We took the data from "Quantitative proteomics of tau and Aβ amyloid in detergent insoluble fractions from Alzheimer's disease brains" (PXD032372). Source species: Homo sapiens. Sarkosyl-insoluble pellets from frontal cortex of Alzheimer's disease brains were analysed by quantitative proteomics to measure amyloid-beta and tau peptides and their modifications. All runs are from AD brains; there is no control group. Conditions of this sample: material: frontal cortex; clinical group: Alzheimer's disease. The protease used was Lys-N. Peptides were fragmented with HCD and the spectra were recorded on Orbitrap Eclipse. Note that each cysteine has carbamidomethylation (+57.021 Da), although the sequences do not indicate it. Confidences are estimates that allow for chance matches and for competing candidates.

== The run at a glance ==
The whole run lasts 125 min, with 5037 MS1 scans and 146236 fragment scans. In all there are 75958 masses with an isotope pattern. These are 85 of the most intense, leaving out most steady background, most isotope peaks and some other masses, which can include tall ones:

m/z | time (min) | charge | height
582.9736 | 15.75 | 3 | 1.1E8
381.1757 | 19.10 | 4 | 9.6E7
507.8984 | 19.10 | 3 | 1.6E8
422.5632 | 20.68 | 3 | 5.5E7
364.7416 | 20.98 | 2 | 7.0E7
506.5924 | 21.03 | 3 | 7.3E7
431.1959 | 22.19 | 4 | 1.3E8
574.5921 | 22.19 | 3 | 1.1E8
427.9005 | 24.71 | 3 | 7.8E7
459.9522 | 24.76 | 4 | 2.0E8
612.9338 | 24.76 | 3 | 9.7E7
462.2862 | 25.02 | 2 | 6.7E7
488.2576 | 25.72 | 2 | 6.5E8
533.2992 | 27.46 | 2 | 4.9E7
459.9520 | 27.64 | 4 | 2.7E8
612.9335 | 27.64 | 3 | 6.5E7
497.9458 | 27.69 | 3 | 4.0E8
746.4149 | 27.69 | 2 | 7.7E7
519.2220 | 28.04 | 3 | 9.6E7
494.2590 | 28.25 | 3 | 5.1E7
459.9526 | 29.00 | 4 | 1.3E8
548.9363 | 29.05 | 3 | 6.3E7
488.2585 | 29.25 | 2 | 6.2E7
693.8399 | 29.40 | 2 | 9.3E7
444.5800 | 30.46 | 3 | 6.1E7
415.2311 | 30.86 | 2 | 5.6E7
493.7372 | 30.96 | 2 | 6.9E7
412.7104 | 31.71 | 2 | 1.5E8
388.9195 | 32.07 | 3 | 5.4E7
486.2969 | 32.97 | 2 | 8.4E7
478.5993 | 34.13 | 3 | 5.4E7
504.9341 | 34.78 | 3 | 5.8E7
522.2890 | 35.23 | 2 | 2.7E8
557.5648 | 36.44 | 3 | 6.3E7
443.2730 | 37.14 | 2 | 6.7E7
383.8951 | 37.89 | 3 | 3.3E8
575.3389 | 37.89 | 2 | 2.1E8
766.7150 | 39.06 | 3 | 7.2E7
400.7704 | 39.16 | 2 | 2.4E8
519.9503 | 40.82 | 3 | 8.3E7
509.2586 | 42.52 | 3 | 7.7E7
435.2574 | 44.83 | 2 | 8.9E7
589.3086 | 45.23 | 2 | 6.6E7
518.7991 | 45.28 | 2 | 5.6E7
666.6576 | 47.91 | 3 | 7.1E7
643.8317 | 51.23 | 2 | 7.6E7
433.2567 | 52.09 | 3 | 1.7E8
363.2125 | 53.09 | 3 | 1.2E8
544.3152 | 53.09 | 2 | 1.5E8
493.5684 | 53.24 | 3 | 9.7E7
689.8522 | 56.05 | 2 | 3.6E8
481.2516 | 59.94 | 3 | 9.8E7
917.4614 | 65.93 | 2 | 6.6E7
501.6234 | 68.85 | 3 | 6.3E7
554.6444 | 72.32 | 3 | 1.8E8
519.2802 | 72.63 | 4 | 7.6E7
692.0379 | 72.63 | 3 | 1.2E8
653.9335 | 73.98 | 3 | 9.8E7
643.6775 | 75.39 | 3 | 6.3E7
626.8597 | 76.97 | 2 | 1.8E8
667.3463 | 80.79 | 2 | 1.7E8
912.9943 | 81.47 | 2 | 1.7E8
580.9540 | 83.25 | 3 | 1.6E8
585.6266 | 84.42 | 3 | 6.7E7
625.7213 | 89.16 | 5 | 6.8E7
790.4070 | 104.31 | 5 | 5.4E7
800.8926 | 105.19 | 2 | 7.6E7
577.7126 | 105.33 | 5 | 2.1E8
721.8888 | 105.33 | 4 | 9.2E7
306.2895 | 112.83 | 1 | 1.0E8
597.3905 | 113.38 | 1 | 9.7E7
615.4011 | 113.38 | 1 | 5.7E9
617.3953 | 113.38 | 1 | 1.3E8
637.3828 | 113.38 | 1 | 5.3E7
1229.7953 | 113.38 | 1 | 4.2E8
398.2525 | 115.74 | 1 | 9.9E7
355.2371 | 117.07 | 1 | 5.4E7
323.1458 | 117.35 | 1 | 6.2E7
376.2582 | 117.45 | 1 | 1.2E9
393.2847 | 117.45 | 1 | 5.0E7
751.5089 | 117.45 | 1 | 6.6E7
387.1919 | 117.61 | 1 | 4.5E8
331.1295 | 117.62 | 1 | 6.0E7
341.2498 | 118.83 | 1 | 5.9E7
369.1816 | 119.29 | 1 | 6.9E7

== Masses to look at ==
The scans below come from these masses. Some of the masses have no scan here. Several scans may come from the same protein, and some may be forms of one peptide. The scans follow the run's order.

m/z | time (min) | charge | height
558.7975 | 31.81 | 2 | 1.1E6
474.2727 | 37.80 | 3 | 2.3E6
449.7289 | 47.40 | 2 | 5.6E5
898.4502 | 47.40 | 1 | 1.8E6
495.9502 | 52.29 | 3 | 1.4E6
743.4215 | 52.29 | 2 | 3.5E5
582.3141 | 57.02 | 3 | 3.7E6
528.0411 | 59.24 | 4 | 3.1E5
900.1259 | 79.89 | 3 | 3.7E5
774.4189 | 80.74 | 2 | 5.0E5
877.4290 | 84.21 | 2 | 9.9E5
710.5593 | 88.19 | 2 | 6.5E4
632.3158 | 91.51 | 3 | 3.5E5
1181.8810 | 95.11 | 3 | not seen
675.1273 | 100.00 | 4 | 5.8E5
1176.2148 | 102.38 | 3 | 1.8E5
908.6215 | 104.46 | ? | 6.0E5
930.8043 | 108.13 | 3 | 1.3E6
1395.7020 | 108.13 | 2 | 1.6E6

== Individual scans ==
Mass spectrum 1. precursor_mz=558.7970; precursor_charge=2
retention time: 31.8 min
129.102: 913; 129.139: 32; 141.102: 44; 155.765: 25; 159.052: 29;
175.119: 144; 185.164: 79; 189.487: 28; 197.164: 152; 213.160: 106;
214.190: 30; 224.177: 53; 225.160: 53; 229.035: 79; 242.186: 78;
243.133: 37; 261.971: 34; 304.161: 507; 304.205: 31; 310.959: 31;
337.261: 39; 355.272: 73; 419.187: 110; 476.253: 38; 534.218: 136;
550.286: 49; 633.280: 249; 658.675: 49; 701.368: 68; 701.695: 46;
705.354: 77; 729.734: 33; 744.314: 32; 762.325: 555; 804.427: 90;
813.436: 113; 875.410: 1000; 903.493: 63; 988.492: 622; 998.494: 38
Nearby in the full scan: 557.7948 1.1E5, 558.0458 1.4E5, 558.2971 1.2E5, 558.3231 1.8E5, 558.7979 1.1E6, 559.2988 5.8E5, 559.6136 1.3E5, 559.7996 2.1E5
Interpreted peaks: y1 175.119 | y2 304.161 | y3 419.187 | y4 534.218 | y5 633.280 | y6 762.325 | y7 875.410 | y8 988.492 | b2 242.186 | b3 355.272 | b7 813.436 | y6-H2O 744.314 | b2-H2O 224.177 | b2-NH3 225.160 | b3-H2O 337.261 | a2 214.190 | p-NH3^2 550.286 | internal-IE 243.133
Suggested sequence: KLIEVDDER (prob. 99%)
Protein: Small ribosomal subunit protein eS6 (RPS6, P62753)

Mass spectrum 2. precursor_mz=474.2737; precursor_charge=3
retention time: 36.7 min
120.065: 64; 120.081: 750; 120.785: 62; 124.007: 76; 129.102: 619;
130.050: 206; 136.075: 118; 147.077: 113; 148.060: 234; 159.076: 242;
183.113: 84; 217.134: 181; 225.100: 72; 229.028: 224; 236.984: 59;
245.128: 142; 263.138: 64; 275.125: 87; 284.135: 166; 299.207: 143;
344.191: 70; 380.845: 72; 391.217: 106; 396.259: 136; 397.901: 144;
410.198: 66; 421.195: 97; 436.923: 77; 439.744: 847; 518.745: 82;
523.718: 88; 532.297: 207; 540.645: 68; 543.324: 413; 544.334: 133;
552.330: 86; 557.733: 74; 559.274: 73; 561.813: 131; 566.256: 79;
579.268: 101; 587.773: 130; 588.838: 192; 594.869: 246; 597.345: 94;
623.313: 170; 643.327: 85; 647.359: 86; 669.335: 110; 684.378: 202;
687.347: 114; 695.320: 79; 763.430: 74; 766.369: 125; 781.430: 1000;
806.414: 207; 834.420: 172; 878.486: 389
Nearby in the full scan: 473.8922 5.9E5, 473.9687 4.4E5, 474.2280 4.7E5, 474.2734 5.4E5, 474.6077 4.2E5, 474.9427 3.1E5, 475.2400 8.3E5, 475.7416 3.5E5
Interpreted peaks: y5 597.345 | y6 684.378 | y7 781.430 | y7^2 391.217 | y8 878.486 | y8^2 439.744 | b3 299.207 | b4 396.259 | b5 543.324 | b2-NH3 183.113 | internal-PF-CO 217.134 | internal-PF 245.128 | imm F 120.081
Suggested sequence: KAVPFPPSHRLTA (prob. 99%)
Protein: Protein phosphatase 3 catalytic subunit alpha (PPP3CA, Q08209)

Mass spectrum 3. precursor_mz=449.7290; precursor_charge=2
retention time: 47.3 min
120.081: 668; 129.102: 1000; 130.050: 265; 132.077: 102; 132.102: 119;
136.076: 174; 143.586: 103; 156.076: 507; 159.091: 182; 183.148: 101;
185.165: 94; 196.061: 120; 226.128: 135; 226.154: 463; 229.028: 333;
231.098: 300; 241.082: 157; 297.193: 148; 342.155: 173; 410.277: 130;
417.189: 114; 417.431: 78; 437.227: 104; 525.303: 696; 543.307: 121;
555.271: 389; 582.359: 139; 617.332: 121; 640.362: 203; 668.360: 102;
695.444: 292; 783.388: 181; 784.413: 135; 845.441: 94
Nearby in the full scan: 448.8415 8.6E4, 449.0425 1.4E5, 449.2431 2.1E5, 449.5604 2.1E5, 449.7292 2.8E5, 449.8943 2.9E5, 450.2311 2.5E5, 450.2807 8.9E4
Interpreted peaks: y2 231.098 | y5 543.307 | y6 640.362 | b1 130.050 | b5 555.271 | b6 668.360 | b7 783.388 | y5-H2O 525.303 | b2-H2O 241.082 | internal-PKA 297.193 | internal-PKAI 410.277
Suggested sequence: (+42.01)-SEPKAIDP (prob. 99%)
Protein: Protein phosphatase 3 catalytic subunit alpha (PPP3CA, Q08209)

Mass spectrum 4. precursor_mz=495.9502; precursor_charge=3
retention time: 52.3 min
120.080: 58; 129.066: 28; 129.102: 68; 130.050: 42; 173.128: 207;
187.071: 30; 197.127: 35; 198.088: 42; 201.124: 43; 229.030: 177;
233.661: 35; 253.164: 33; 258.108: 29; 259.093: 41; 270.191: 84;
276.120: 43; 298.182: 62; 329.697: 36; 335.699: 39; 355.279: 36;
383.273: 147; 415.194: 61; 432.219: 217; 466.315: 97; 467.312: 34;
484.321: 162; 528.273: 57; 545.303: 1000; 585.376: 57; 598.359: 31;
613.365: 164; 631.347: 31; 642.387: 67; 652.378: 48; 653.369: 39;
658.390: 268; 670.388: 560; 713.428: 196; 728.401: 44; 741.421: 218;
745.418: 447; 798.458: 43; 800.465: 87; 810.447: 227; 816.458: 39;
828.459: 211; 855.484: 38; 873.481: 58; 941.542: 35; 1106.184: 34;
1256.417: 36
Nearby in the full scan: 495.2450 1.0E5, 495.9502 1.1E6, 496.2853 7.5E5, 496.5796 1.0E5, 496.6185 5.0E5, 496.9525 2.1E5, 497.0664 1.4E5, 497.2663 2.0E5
Interpreted peaks: y2 276.120 | y3 432.219 | y4 545.303 | y5 658.390 | y5^2 329.697 | y6 745.418 | y7 816.458 | y8 873.481 | b2 270.191 | b3 383.273 | b4 484.321 | b5 613.365 | b6 670.388 | b6^2 335.699 | b7 741.421 | b8 828.459 | b9 941.542 | y1-H2O 130.050 | y2-H2O 258.108 | y2-NH3 259.093 | y3-NH3 415.194 | y4-NH3 528.273 | y6-NH3 728.401 | y7-H2O 798.458 | y8-H2O 855.484 | b2-NH3 253.164 | b4-H2O 466.315 | b4-H2O^2 233.661 | b5-H2O^2 298.182 | b6-H2O 652.378 | b6-NH3 653.369 | b8-H2O 810.447 | a3 355.279 | a7 713.428 | a8 800.465 | internal-GA 129.066 | internal-SI-CO 173.128 | internal-EG 187.071 | internal-SI 201.124
Suggested sequence: RIITEGASILRQE (prob. 99%)
Protein: Protein phosphatase 3 catalytic subunit alpha (PPP3CA, Q08209)

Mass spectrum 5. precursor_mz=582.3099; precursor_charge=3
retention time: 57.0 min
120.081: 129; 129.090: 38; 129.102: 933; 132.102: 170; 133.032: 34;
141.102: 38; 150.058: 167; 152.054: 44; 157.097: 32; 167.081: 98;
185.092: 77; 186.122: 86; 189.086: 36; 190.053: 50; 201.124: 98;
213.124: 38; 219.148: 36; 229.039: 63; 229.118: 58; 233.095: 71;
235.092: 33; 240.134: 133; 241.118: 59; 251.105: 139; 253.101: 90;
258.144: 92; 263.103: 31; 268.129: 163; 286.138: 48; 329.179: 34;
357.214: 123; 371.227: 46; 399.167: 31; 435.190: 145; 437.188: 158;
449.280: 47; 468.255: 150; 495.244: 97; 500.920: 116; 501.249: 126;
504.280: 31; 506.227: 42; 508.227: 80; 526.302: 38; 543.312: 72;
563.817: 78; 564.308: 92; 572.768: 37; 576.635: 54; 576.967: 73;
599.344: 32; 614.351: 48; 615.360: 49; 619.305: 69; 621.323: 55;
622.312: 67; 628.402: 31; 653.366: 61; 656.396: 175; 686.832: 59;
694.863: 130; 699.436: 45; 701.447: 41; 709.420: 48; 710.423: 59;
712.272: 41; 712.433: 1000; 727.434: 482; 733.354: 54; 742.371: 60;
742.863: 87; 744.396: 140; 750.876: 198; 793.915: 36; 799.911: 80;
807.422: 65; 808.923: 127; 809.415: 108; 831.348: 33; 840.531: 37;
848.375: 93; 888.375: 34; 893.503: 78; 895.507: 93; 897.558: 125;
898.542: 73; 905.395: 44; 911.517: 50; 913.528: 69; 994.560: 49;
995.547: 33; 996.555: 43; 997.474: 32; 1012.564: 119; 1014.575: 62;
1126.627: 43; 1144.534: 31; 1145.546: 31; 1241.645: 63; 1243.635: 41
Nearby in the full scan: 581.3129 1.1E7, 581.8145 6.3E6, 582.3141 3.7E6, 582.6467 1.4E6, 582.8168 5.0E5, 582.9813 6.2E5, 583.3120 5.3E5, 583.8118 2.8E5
Interpreted peaks: y1 132.102 | y6 712.433 | y7 840.531 | y8 897.558 | y8^2 449.280 | y9 1012.564 | y10 1126.627 | y10^2 563.817 | y11 1241.645 | y11^2 621.323 | y12^2 694.863 | y13^2 744.396 | y14^2 808.923 | b2 258.144 | b3 357.214 | b4 504.280 | b5 619.305 | b6 733.354 | b7 848.375 | b8 905.395 | b13^2 750.876 | b14^2 807.422 | y9-H2O 994.560 | y9-NH3 995.547 | y14-H2O^2 799.911 | b2-H2O 240.134 | b2-NH3 241.118 | b7-NH3 831.348 | b8-NH3 888.375 | b13-NH3^2 742.371 | p-NH3^3 576.635 | internal-PRVD 468.255 | imm F 120.081 | p-NH3^3 isotope 576.967
Suggested sequence: KEVFDNDGKPRVDIL (prob. 99%)
Protein: Protein phosphatase 3 catalytic subunit alpha (PPP3CA, Q08209)
Probably mixed in: KEITALAPSTM (2+, m/z 581.31): y1 150.058 | y2 251.105 | b3 371.227 | y4 435.190 | y5 506.227 | b5 543.312 | b6 656.396 | b7 727.434 | b9 911.517

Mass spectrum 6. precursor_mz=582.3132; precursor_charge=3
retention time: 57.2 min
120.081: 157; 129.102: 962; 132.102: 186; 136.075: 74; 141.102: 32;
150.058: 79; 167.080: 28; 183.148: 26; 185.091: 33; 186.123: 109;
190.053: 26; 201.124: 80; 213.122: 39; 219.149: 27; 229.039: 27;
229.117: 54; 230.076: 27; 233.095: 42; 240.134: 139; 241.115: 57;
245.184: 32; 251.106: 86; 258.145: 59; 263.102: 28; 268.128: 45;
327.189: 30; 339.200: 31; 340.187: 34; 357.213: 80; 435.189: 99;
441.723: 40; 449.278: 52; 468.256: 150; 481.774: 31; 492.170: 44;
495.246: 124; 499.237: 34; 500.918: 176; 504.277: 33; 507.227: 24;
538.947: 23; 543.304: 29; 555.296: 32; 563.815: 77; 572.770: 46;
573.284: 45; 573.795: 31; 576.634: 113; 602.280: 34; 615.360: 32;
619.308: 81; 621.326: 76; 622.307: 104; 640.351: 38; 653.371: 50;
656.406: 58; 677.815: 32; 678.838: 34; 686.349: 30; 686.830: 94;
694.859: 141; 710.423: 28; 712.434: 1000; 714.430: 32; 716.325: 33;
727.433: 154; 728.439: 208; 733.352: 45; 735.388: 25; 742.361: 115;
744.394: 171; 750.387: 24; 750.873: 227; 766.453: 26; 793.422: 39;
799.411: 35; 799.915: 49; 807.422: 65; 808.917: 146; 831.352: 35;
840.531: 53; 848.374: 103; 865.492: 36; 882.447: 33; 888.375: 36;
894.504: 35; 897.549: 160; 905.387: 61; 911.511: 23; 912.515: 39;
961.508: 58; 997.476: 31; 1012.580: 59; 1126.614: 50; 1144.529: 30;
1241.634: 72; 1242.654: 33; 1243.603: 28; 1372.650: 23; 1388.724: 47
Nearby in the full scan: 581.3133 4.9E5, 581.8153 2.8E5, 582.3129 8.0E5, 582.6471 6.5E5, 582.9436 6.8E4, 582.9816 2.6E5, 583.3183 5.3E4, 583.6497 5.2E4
Same precursor as scan 5 and at about the same time. Shared peaks include scan 5's y9, y10, y10^2, y11, y11^2, y12^2, y13^2 and y14^2.
Interpreted peaks: y1 132.102 | y2 245.184 | y6 712.434 | y7 840.531 | y8 897.549 | y8^2 449.278 | y9 1012.580 | y10 1126.614 | y10^2 563.815 | y11 1241.634 | y11^2 621.326 | y12 1388.724 | y12^2 694.859 | y13^2 744.394 | y14^2 808.917 | b2 258.145 | b3 357.213 | b4 504.277 | b5 619.308 | b6 733.352 | b7 848.374 | b8 905.387 | b13^2 750.873 | b14^2 807.422 | y10-NH3^2 555.296 | y12-NH3^2 686.349 | y13-H2O^2 735.388 | y14-H2O^2 799.915 | b2-H2O 240.134 | b2-NH3 241.115 | b3-H2O 339.200 | b3-NH3 340.187 | b5-NH3 602.280 | b6-NH3 716.325 | b7-NH3 831.352 | b8-NH3 888.375 | b13-NH3^2 742.361 | p-NH3^3 576.634 | internal-GK 186.123 | internal-EV-CO 201.124 | internal-EV 229.117 | internal-DN 230.076 | internal-FD 263.102 | internal-PRVD 468.256 | internal-FDND 492.170 | imm F 120.081
Suggested sequence: KEVFDNDGKPRVDIL (prob. 99%)
Protein: Protein phosphatase 3 catalytic subunit alpha (PPP3CA, Q08209)

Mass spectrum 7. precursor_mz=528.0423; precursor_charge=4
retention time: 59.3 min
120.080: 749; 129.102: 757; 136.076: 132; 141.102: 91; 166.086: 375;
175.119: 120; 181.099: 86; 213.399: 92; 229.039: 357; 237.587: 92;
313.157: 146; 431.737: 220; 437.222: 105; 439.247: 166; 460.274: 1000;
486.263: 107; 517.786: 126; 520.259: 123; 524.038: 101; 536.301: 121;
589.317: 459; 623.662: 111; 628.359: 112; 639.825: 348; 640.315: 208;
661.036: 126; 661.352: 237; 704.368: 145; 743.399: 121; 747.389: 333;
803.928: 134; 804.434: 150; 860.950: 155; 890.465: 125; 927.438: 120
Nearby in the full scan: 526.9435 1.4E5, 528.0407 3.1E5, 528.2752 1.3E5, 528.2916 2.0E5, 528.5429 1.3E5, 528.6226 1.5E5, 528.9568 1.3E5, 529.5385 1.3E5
Interpreted peaks: y1 175.119 | y7^2 460.274 | y8^2 517.786 | y10^2 639.825 | y12^2 747.389 | y13^2 803.928 | y14^2 860.950 | b4-NH3 486.263 | imm F 120.080 | imm Y 136.076 | y13^2 isotope 804.434
Suggested sequence: KLFNLSKEDDVRQYVVR (prob. 90%)
Protein: Small ribosomal subunit protein eS6 (RPS6, P62753)

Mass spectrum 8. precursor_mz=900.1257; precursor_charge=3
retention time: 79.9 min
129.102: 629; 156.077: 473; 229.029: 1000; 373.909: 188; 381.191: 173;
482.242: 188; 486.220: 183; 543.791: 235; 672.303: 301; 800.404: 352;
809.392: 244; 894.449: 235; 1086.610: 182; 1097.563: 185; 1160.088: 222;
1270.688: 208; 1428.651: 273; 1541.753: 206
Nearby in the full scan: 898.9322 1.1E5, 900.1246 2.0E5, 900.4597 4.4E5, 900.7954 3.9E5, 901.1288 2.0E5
Interpreted peaks: y1 156.077 | y3 381.191 | y6 672.303 | y7 800.404 | y13 1428.651 | y14 1541.753 | b10^2 543.791 | b12 1270.688 | p-NH3^3 894.449
Suggested sequence: KQTLQSATVEAIEADEAIKGFSPQH (prob. 90%)
Protein: Protein phosphatase 3 catalytic subunit alpha (PPP3CA, Q08209)

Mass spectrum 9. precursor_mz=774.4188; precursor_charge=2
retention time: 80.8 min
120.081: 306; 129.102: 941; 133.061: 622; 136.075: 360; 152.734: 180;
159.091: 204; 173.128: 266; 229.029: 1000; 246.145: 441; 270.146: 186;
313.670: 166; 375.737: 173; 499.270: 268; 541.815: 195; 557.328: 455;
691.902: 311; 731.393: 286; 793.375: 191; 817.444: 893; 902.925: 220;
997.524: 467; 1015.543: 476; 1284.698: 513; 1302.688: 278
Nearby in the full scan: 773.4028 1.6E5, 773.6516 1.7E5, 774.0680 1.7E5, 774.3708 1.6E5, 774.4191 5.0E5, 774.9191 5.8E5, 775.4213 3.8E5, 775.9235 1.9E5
Interpreted peaks: y1 133.061 | y2 246.145 | y7 731.393 | b5 557.328 | b7 817.444 | b9 1015.543 | b12 1302.688 | b9-H2O 997.524 | b9-H2O^2 499.270 | imm Y 136.075
Suggested sequence: KVDLTPYPTISSIN (prob. 90%)
Protein: Maleylacetoacetate isomerase (GSTZ1, O43708)

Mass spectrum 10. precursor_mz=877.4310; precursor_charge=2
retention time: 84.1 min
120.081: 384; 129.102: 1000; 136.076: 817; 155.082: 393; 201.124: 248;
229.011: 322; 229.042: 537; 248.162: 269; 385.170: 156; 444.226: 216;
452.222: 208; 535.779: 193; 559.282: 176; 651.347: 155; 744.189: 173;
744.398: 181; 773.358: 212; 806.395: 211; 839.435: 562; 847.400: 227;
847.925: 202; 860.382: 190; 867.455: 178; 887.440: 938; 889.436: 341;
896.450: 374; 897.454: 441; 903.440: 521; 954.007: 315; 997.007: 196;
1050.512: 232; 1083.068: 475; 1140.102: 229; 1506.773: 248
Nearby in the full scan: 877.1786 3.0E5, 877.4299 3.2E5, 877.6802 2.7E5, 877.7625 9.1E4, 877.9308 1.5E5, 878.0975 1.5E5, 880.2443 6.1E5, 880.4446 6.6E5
Interpreted peaks: no assignments
Suggested sequence: unassigned

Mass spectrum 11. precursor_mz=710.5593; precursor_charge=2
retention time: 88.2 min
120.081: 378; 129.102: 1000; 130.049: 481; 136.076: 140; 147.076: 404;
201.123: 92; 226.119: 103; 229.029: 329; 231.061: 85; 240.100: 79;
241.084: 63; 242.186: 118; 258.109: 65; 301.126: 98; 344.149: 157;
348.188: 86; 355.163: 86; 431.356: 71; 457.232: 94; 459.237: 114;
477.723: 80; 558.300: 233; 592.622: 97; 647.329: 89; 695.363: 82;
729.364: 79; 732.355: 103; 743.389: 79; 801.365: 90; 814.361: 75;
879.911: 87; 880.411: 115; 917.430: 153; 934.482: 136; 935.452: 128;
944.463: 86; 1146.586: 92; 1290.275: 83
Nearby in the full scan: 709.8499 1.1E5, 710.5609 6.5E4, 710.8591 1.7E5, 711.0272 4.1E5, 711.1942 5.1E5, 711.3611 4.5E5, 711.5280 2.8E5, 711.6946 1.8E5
Interpreted peaks: no assignments
Suggested sequence: unassigned

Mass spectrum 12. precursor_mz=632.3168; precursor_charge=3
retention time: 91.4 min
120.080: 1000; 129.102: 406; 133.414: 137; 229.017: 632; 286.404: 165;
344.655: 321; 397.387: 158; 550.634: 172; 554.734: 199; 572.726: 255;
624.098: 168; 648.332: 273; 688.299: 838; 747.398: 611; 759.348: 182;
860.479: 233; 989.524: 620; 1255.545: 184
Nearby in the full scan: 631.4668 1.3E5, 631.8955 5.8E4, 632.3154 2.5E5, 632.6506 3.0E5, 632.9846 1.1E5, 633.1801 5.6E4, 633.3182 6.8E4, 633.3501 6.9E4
Interpreted peaks: y6 688.299 | y6^2 344.655 | y7 759.348 | b6 648.332 | b7 747.398 | b8 860.479 | b9 989.524 | imm F 120.080
Suggested sequence: KGEVFSVLEFAPSNHSF (prob. 90%)
Protein: (E3-independent) E2 ubiquitin-conjugating enzyme (UBE2O, Q9C0C9)

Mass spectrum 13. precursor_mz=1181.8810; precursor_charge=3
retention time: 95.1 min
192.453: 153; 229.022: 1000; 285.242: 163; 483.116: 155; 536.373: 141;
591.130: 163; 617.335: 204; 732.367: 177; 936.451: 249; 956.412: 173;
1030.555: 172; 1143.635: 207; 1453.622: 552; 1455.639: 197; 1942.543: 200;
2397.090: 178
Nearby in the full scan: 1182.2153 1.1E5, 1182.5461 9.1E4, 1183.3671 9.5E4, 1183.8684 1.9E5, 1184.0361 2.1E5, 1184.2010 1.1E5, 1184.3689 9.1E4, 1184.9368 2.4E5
Interpreted peaks: y7 617.335 | y8 732.367 | y10 936.451 | y15 1453.622 | b9 1030.555 | b10 1143.635
Suggested sequence: KVTEM(+15.99)LVNVLNICSDDELGSEEDGFDGATAAAR via the M+1 peak (prob. 60%)
Protein: Protein phosphatase 3 catalytic subunit alpha (PPP3CA, Q08209), if the peptide is right

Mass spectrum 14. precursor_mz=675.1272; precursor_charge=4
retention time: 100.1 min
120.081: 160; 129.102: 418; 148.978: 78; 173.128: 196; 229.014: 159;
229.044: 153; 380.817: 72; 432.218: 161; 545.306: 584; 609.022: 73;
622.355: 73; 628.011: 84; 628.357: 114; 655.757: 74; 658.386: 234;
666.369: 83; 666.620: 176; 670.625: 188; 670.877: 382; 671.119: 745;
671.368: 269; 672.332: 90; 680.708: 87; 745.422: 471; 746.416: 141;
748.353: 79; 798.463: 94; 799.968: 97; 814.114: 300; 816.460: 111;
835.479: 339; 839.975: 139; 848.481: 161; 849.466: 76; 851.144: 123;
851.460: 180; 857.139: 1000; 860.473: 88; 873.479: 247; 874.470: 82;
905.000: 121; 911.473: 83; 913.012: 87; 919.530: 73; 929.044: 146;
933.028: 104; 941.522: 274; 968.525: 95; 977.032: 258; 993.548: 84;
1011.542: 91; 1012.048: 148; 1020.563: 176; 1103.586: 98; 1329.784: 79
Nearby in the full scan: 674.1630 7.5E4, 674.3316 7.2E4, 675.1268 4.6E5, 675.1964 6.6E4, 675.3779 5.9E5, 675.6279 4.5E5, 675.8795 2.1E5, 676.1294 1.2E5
Relative to scan 4, this peptide measures about 1211.65 Da heavier. Shared peaks include scan 4's y3, y4, y5, y6, y7 and y8. Moved by the same mass, divided by the ion's charge: that scan's b6^2 to 941.522 (b17^2 here).
Interpreted peaks: y3 432.218 | y4 545.306 | y5 658.386 | y6 745.422 | y7 816.460 | y8 873.479 | y10 1103.586 | y14^2 799.968 | y15^2 835.479 | y22^3 814.114 | y23^3 857.139 | b15^2 848.481 | b16^2 913.012 | b16^3 609.022 | b17^2 941.522 | b17^3 628.011 | b18^2 977.032 | b19^2 1020.563 | b19^3 680.708 | y7-H2O 798.463 | y17-H2O^2 919.530 | b8-H2O 911.473 | b15-NH3^2 839.975 | b17-NH3^2 933.028 | b18-NH3^2 968.525 | b19-H2O^2 1011.542 | b19-NH3^2 1012.048 | p-H2O^4 670.625 | p-NH3^4 670.877
Suggested sequence: KEGRLEESVALRIITEGASILRQE (prob. 99%)
Protein: Protein phosphatase 3 catalytic subunit alpha (PPP3CA, Q08209)

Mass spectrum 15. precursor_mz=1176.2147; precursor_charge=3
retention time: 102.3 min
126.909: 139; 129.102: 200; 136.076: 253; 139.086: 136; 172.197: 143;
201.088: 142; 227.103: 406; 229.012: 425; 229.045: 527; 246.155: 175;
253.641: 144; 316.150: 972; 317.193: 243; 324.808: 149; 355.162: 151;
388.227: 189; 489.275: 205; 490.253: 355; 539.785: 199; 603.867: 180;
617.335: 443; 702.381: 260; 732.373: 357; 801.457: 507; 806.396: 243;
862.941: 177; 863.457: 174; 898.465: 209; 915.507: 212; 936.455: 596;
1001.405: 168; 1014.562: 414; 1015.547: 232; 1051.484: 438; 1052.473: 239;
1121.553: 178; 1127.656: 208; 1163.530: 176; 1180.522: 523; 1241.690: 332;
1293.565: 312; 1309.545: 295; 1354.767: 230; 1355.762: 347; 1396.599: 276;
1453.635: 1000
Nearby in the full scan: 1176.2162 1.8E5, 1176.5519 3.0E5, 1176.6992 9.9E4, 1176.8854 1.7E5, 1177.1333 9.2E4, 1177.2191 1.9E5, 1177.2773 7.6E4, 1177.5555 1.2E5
Interpreted peaks: y2 246.155 | y3 317.193 | y4 388.227 | y5 489.275 | y7 617.335 | y8 732.373 | y10 936.455 | y11 1051.484 | y12 1180.522 | y13 1309.545 | y14 1396.599 | y15 1453.635 | b6 702.381 | b7 801.457 | b8 915.507 | b9 1014.562 | b10 1127.656 | b11 1241.690 | b12 1354.767 | b8-NH3 898.465 | b12 isotope 1355.762
Suggested sequence: KVTEMLVNVLNICSDDELGSEEDGFDGATAAAR (prob. 99%)
Protein: Protein phosphatase 3 catalytic subunit alpha (PPP3CA, Q08209)

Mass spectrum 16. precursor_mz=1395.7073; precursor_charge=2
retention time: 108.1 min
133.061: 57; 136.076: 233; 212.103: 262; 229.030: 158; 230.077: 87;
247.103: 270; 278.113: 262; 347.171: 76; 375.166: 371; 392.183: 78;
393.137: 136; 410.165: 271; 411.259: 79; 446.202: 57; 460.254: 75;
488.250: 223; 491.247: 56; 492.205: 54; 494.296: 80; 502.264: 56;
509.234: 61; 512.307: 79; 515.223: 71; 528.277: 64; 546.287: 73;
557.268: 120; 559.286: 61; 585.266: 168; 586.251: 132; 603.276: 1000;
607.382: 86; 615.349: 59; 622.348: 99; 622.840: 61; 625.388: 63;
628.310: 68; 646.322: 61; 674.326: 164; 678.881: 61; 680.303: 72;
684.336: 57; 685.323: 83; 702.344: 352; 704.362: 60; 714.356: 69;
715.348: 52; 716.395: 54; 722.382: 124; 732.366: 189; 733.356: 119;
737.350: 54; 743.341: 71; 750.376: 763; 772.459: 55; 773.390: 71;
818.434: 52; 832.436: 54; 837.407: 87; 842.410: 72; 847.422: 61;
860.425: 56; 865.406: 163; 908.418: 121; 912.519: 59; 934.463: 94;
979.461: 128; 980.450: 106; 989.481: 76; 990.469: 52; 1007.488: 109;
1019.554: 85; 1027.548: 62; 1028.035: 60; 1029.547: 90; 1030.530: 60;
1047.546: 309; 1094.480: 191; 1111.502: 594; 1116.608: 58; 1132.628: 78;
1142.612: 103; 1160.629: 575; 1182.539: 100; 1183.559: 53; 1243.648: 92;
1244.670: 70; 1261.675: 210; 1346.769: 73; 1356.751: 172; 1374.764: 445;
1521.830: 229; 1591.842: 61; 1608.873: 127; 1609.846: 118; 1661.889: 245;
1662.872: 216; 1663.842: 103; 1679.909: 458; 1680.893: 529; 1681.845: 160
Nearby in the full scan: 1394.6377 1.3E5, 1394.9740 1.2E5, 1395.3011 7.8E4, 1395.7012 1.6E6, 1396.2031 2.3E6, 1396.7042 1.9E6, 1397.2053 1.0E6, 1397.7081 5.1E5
Interpreted peaks: y1 133.061 | y2 247.103 | y3 410.165 | y4 509.234 | y6 737.350 | y9 1111.502 | y10 1182.539 | b5 546.287 | b7 750.376 | b8 847.422 | b9 934.463 | b10 1047.546 | b11 1160.629 | b12 1261.675 | b13 1374.764 | b14 1521.830 | b15 1608.873 | b16 1679.909 | y2-NH3 230.077 | y3-NH3 393.137 | y4-NH3 492.205 | y9-NH3 1094.480 | b5-H2O 528.277 | b7-H2O 732.366 | b7-NH3 733.356 | b11-H2O 1142.612 | b13-H2O 1356.751 | b13-H2O^2 678.881 | b15-NH3 1591.842 | b16-H2O 1661.889 | b16-NH3 1662.872 | a7 722.382 | a10 1019.554 | a11 1132.628 | a13 1346.769 | internal-PN 212.103 | internal-NY 278.113 | internal-PNY 375.166 | internal-YLD 392.183 | internal-PSLI 411.259 | internal-APNY 446.202 | internal-PNYL 488.250 | internal-YLDV 491.247 | internal-PSLIT 512.307 | internal-PNYLD 603.276 | internal-PSLITI 625.388 | internal-PNYLDV 702.344 | imm Y 136.076
Suggested sequence: KSQTTGFPSLITIFSAPNYLDVYNN (prob. 99%)
Protein: Protein phosphatase 3 catalytic subunit alpha (PPP3CA, Q08209) (or a close relative)

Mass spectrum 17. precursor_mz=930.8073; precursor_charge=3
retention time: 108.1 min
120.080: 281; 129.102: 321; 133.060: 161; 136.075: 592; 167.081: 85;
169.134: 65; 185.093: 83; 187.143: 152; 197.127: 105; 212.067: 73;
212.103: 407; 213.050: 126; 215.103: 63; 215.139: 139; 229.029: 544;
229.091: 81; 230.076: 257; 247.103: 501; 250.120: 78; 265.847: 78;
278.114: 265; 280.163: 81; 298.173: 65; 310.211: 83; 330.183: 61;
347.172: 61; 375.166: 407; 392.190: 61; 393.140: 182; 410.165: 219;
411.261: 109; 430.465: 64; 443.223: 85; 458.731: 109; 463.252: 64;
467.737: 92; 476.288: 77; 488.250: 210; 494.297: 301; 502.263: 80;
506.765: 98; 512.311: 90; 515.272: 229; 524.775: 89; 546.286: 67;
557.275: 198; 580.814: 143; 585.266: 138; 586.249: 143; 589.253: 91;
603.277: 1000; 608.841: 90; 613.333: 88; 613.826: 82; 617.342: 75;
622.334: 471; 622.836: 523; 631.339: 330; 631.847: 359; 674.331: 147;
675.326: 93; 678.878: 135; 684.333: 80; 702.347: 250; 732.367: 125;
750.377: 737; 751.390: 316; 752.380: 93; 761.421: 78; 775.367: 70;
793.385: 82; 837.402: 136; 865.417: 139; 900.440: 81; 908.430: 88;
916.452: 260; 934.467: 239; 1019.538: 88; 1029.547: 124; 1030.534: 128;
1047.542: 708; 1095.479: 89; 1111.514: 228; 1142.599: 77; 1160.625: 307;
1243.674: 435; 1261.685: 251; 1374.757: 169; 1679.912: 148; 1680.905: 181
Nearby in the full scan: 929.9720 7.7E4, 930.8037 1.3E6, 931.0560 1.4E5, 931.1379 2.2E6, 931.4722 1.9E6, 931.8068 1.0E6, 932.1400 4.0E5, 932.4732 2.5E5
The same neutral mass as scan 16, at another charge and at about the same time. The peaks in common include that scan's b11, b12, b13, b16, y1, y2, y3 and y9.
Interpreted peaks: y1 133.060 | y2 247.103 | y3 410.165 | y9 1111.514 | b5 546.286 | b7 750.377 | b9 934.467 | b9^2 467.737 | b10 1047.542 | b11 1160.625 | b11^2 580.814 | b12 1261.685 | b12^2 631.339 | b13 1374.757 | b14^2 761.421 | b16 1679.912 | y2-H2O 229.091 | y2-NH3 230.076 | y3-NH3 393.140 | b7-H2O 732.367 | b9-H2O 916.452 | b9-H2O^2 458.731 | b10-H2O 1029.547 | b10-NH3 1030.534 | b10-H2O^2 515.272 | b11-H2O 1142.599 | b12-H2O 1243.674 | b12-H2O^2 622.334 | b12-NH3^2 622.836 | b13-H2O^2 678.878 | internal-PS-H2O 167.081 | internal-PS 185.093 | internal-IT-CO 187.143 | internal-IT-H2O 197.127 | internal-PN 212.103 | internal-DV 215.103 | internal-IT 215.139 | internal-NY-CO 250.120 | internal-NY 278.114 | internal-PSL-H2O 280.163 | internal-PSL 298.173 | internal-PNY 375.166 | internal-PSLI 411.261 | internal-PNYL 488.250 | internal-PNYLD 603.277 | internal-PNYLDV 702.347 | imm F 120.080 | imm Y 136.075 | b16 isotope 1680.905
Suggested sequence: KSQTTGFPSLITIFSAPNYLDVYNN (prob. 99%)
Protein: Protein phosphatase 3 catalytic subunit alpha (PPP3CA, Q08209) (or a close relative)

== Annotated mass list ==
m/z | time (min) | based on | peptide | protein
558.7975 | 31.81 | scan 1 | KLIEVDDER | RPS6
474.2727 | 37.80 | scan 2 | KAVPFPPSHRLTA | PPP3CA
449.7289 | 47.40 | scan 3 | (+42.01)-SEPKAIDP | PPP3CA
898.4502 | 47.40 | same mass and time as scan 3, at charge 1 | (+42.01)-SEPKAIDP | PPP3CA
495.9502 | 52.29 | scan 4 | RIITEGASILRQE | PPP3CA
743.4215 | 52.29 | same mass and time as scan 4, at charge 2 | RIITEGASILRQE | PPP3CA
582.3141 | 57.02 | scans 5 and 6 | KEVFDNDGKPRVDIL | PPP3CA
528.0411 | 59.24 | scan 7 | KLFNLSKEDDVRQYVVR | RPS6
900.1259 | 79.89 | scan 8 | KQTLQSATVEAIEADEAIKGFSPQH | PPP3CA
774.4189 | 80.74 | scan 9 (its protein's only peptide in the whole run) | KVDLTPYPTISSIN | GSTZ1 (rests on one peptide)
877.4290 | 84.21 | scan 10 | no label | -
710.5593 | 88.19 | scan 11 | no label | -
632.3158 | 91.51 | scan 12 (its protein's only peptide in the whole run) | KGEVFSVLEFAPSNHSF | UBE2O (rests on one peptide)
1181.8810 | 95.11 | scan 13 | KVTEM(+15.99)LVNVLNICSDDELGSEEDGFDGATAAAR via the M+1 peak (uncertain) | PPP3CA, if the peptide is right
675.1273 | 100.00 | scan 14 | KEGRLEESVALRIITEGASILRQE | PPP3CA
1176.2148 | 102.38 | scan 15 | KVTEMLVNVLNICSDDELGSEEDGFDGATAAAR | PPP3CA
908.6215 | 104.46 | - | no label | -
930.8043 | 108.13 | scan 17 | KSQTTGFPSLITIFSAPNYLDVYNN | PPP3CA (or a close relative)
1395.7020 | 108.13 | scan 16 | KSQTTGFPSLITIFSAPNYLDVYNN | PPP3CA (or a close relative)

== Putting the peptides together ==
- Scans 1 and 7: 2 peptides of Small ribosomal subunit protein eS6 (RPS6, P62753). These scans cover residues 14-22 and 143-159 of its 249 residues.
- Scans 2, 3, 4, 5, 6, 8, 14, 15, 16 and 17: 8 peptides of Protein phosphatase 3 catalytic subunit alpha (PPP3CA, Q08209). These scans cover residues 2-9, 19-46, 52-75, 293-317, 360-392 and 441-465 of its 521 residues. 1 of the peptides could also come from a close relative. Scan 13 may belong here too.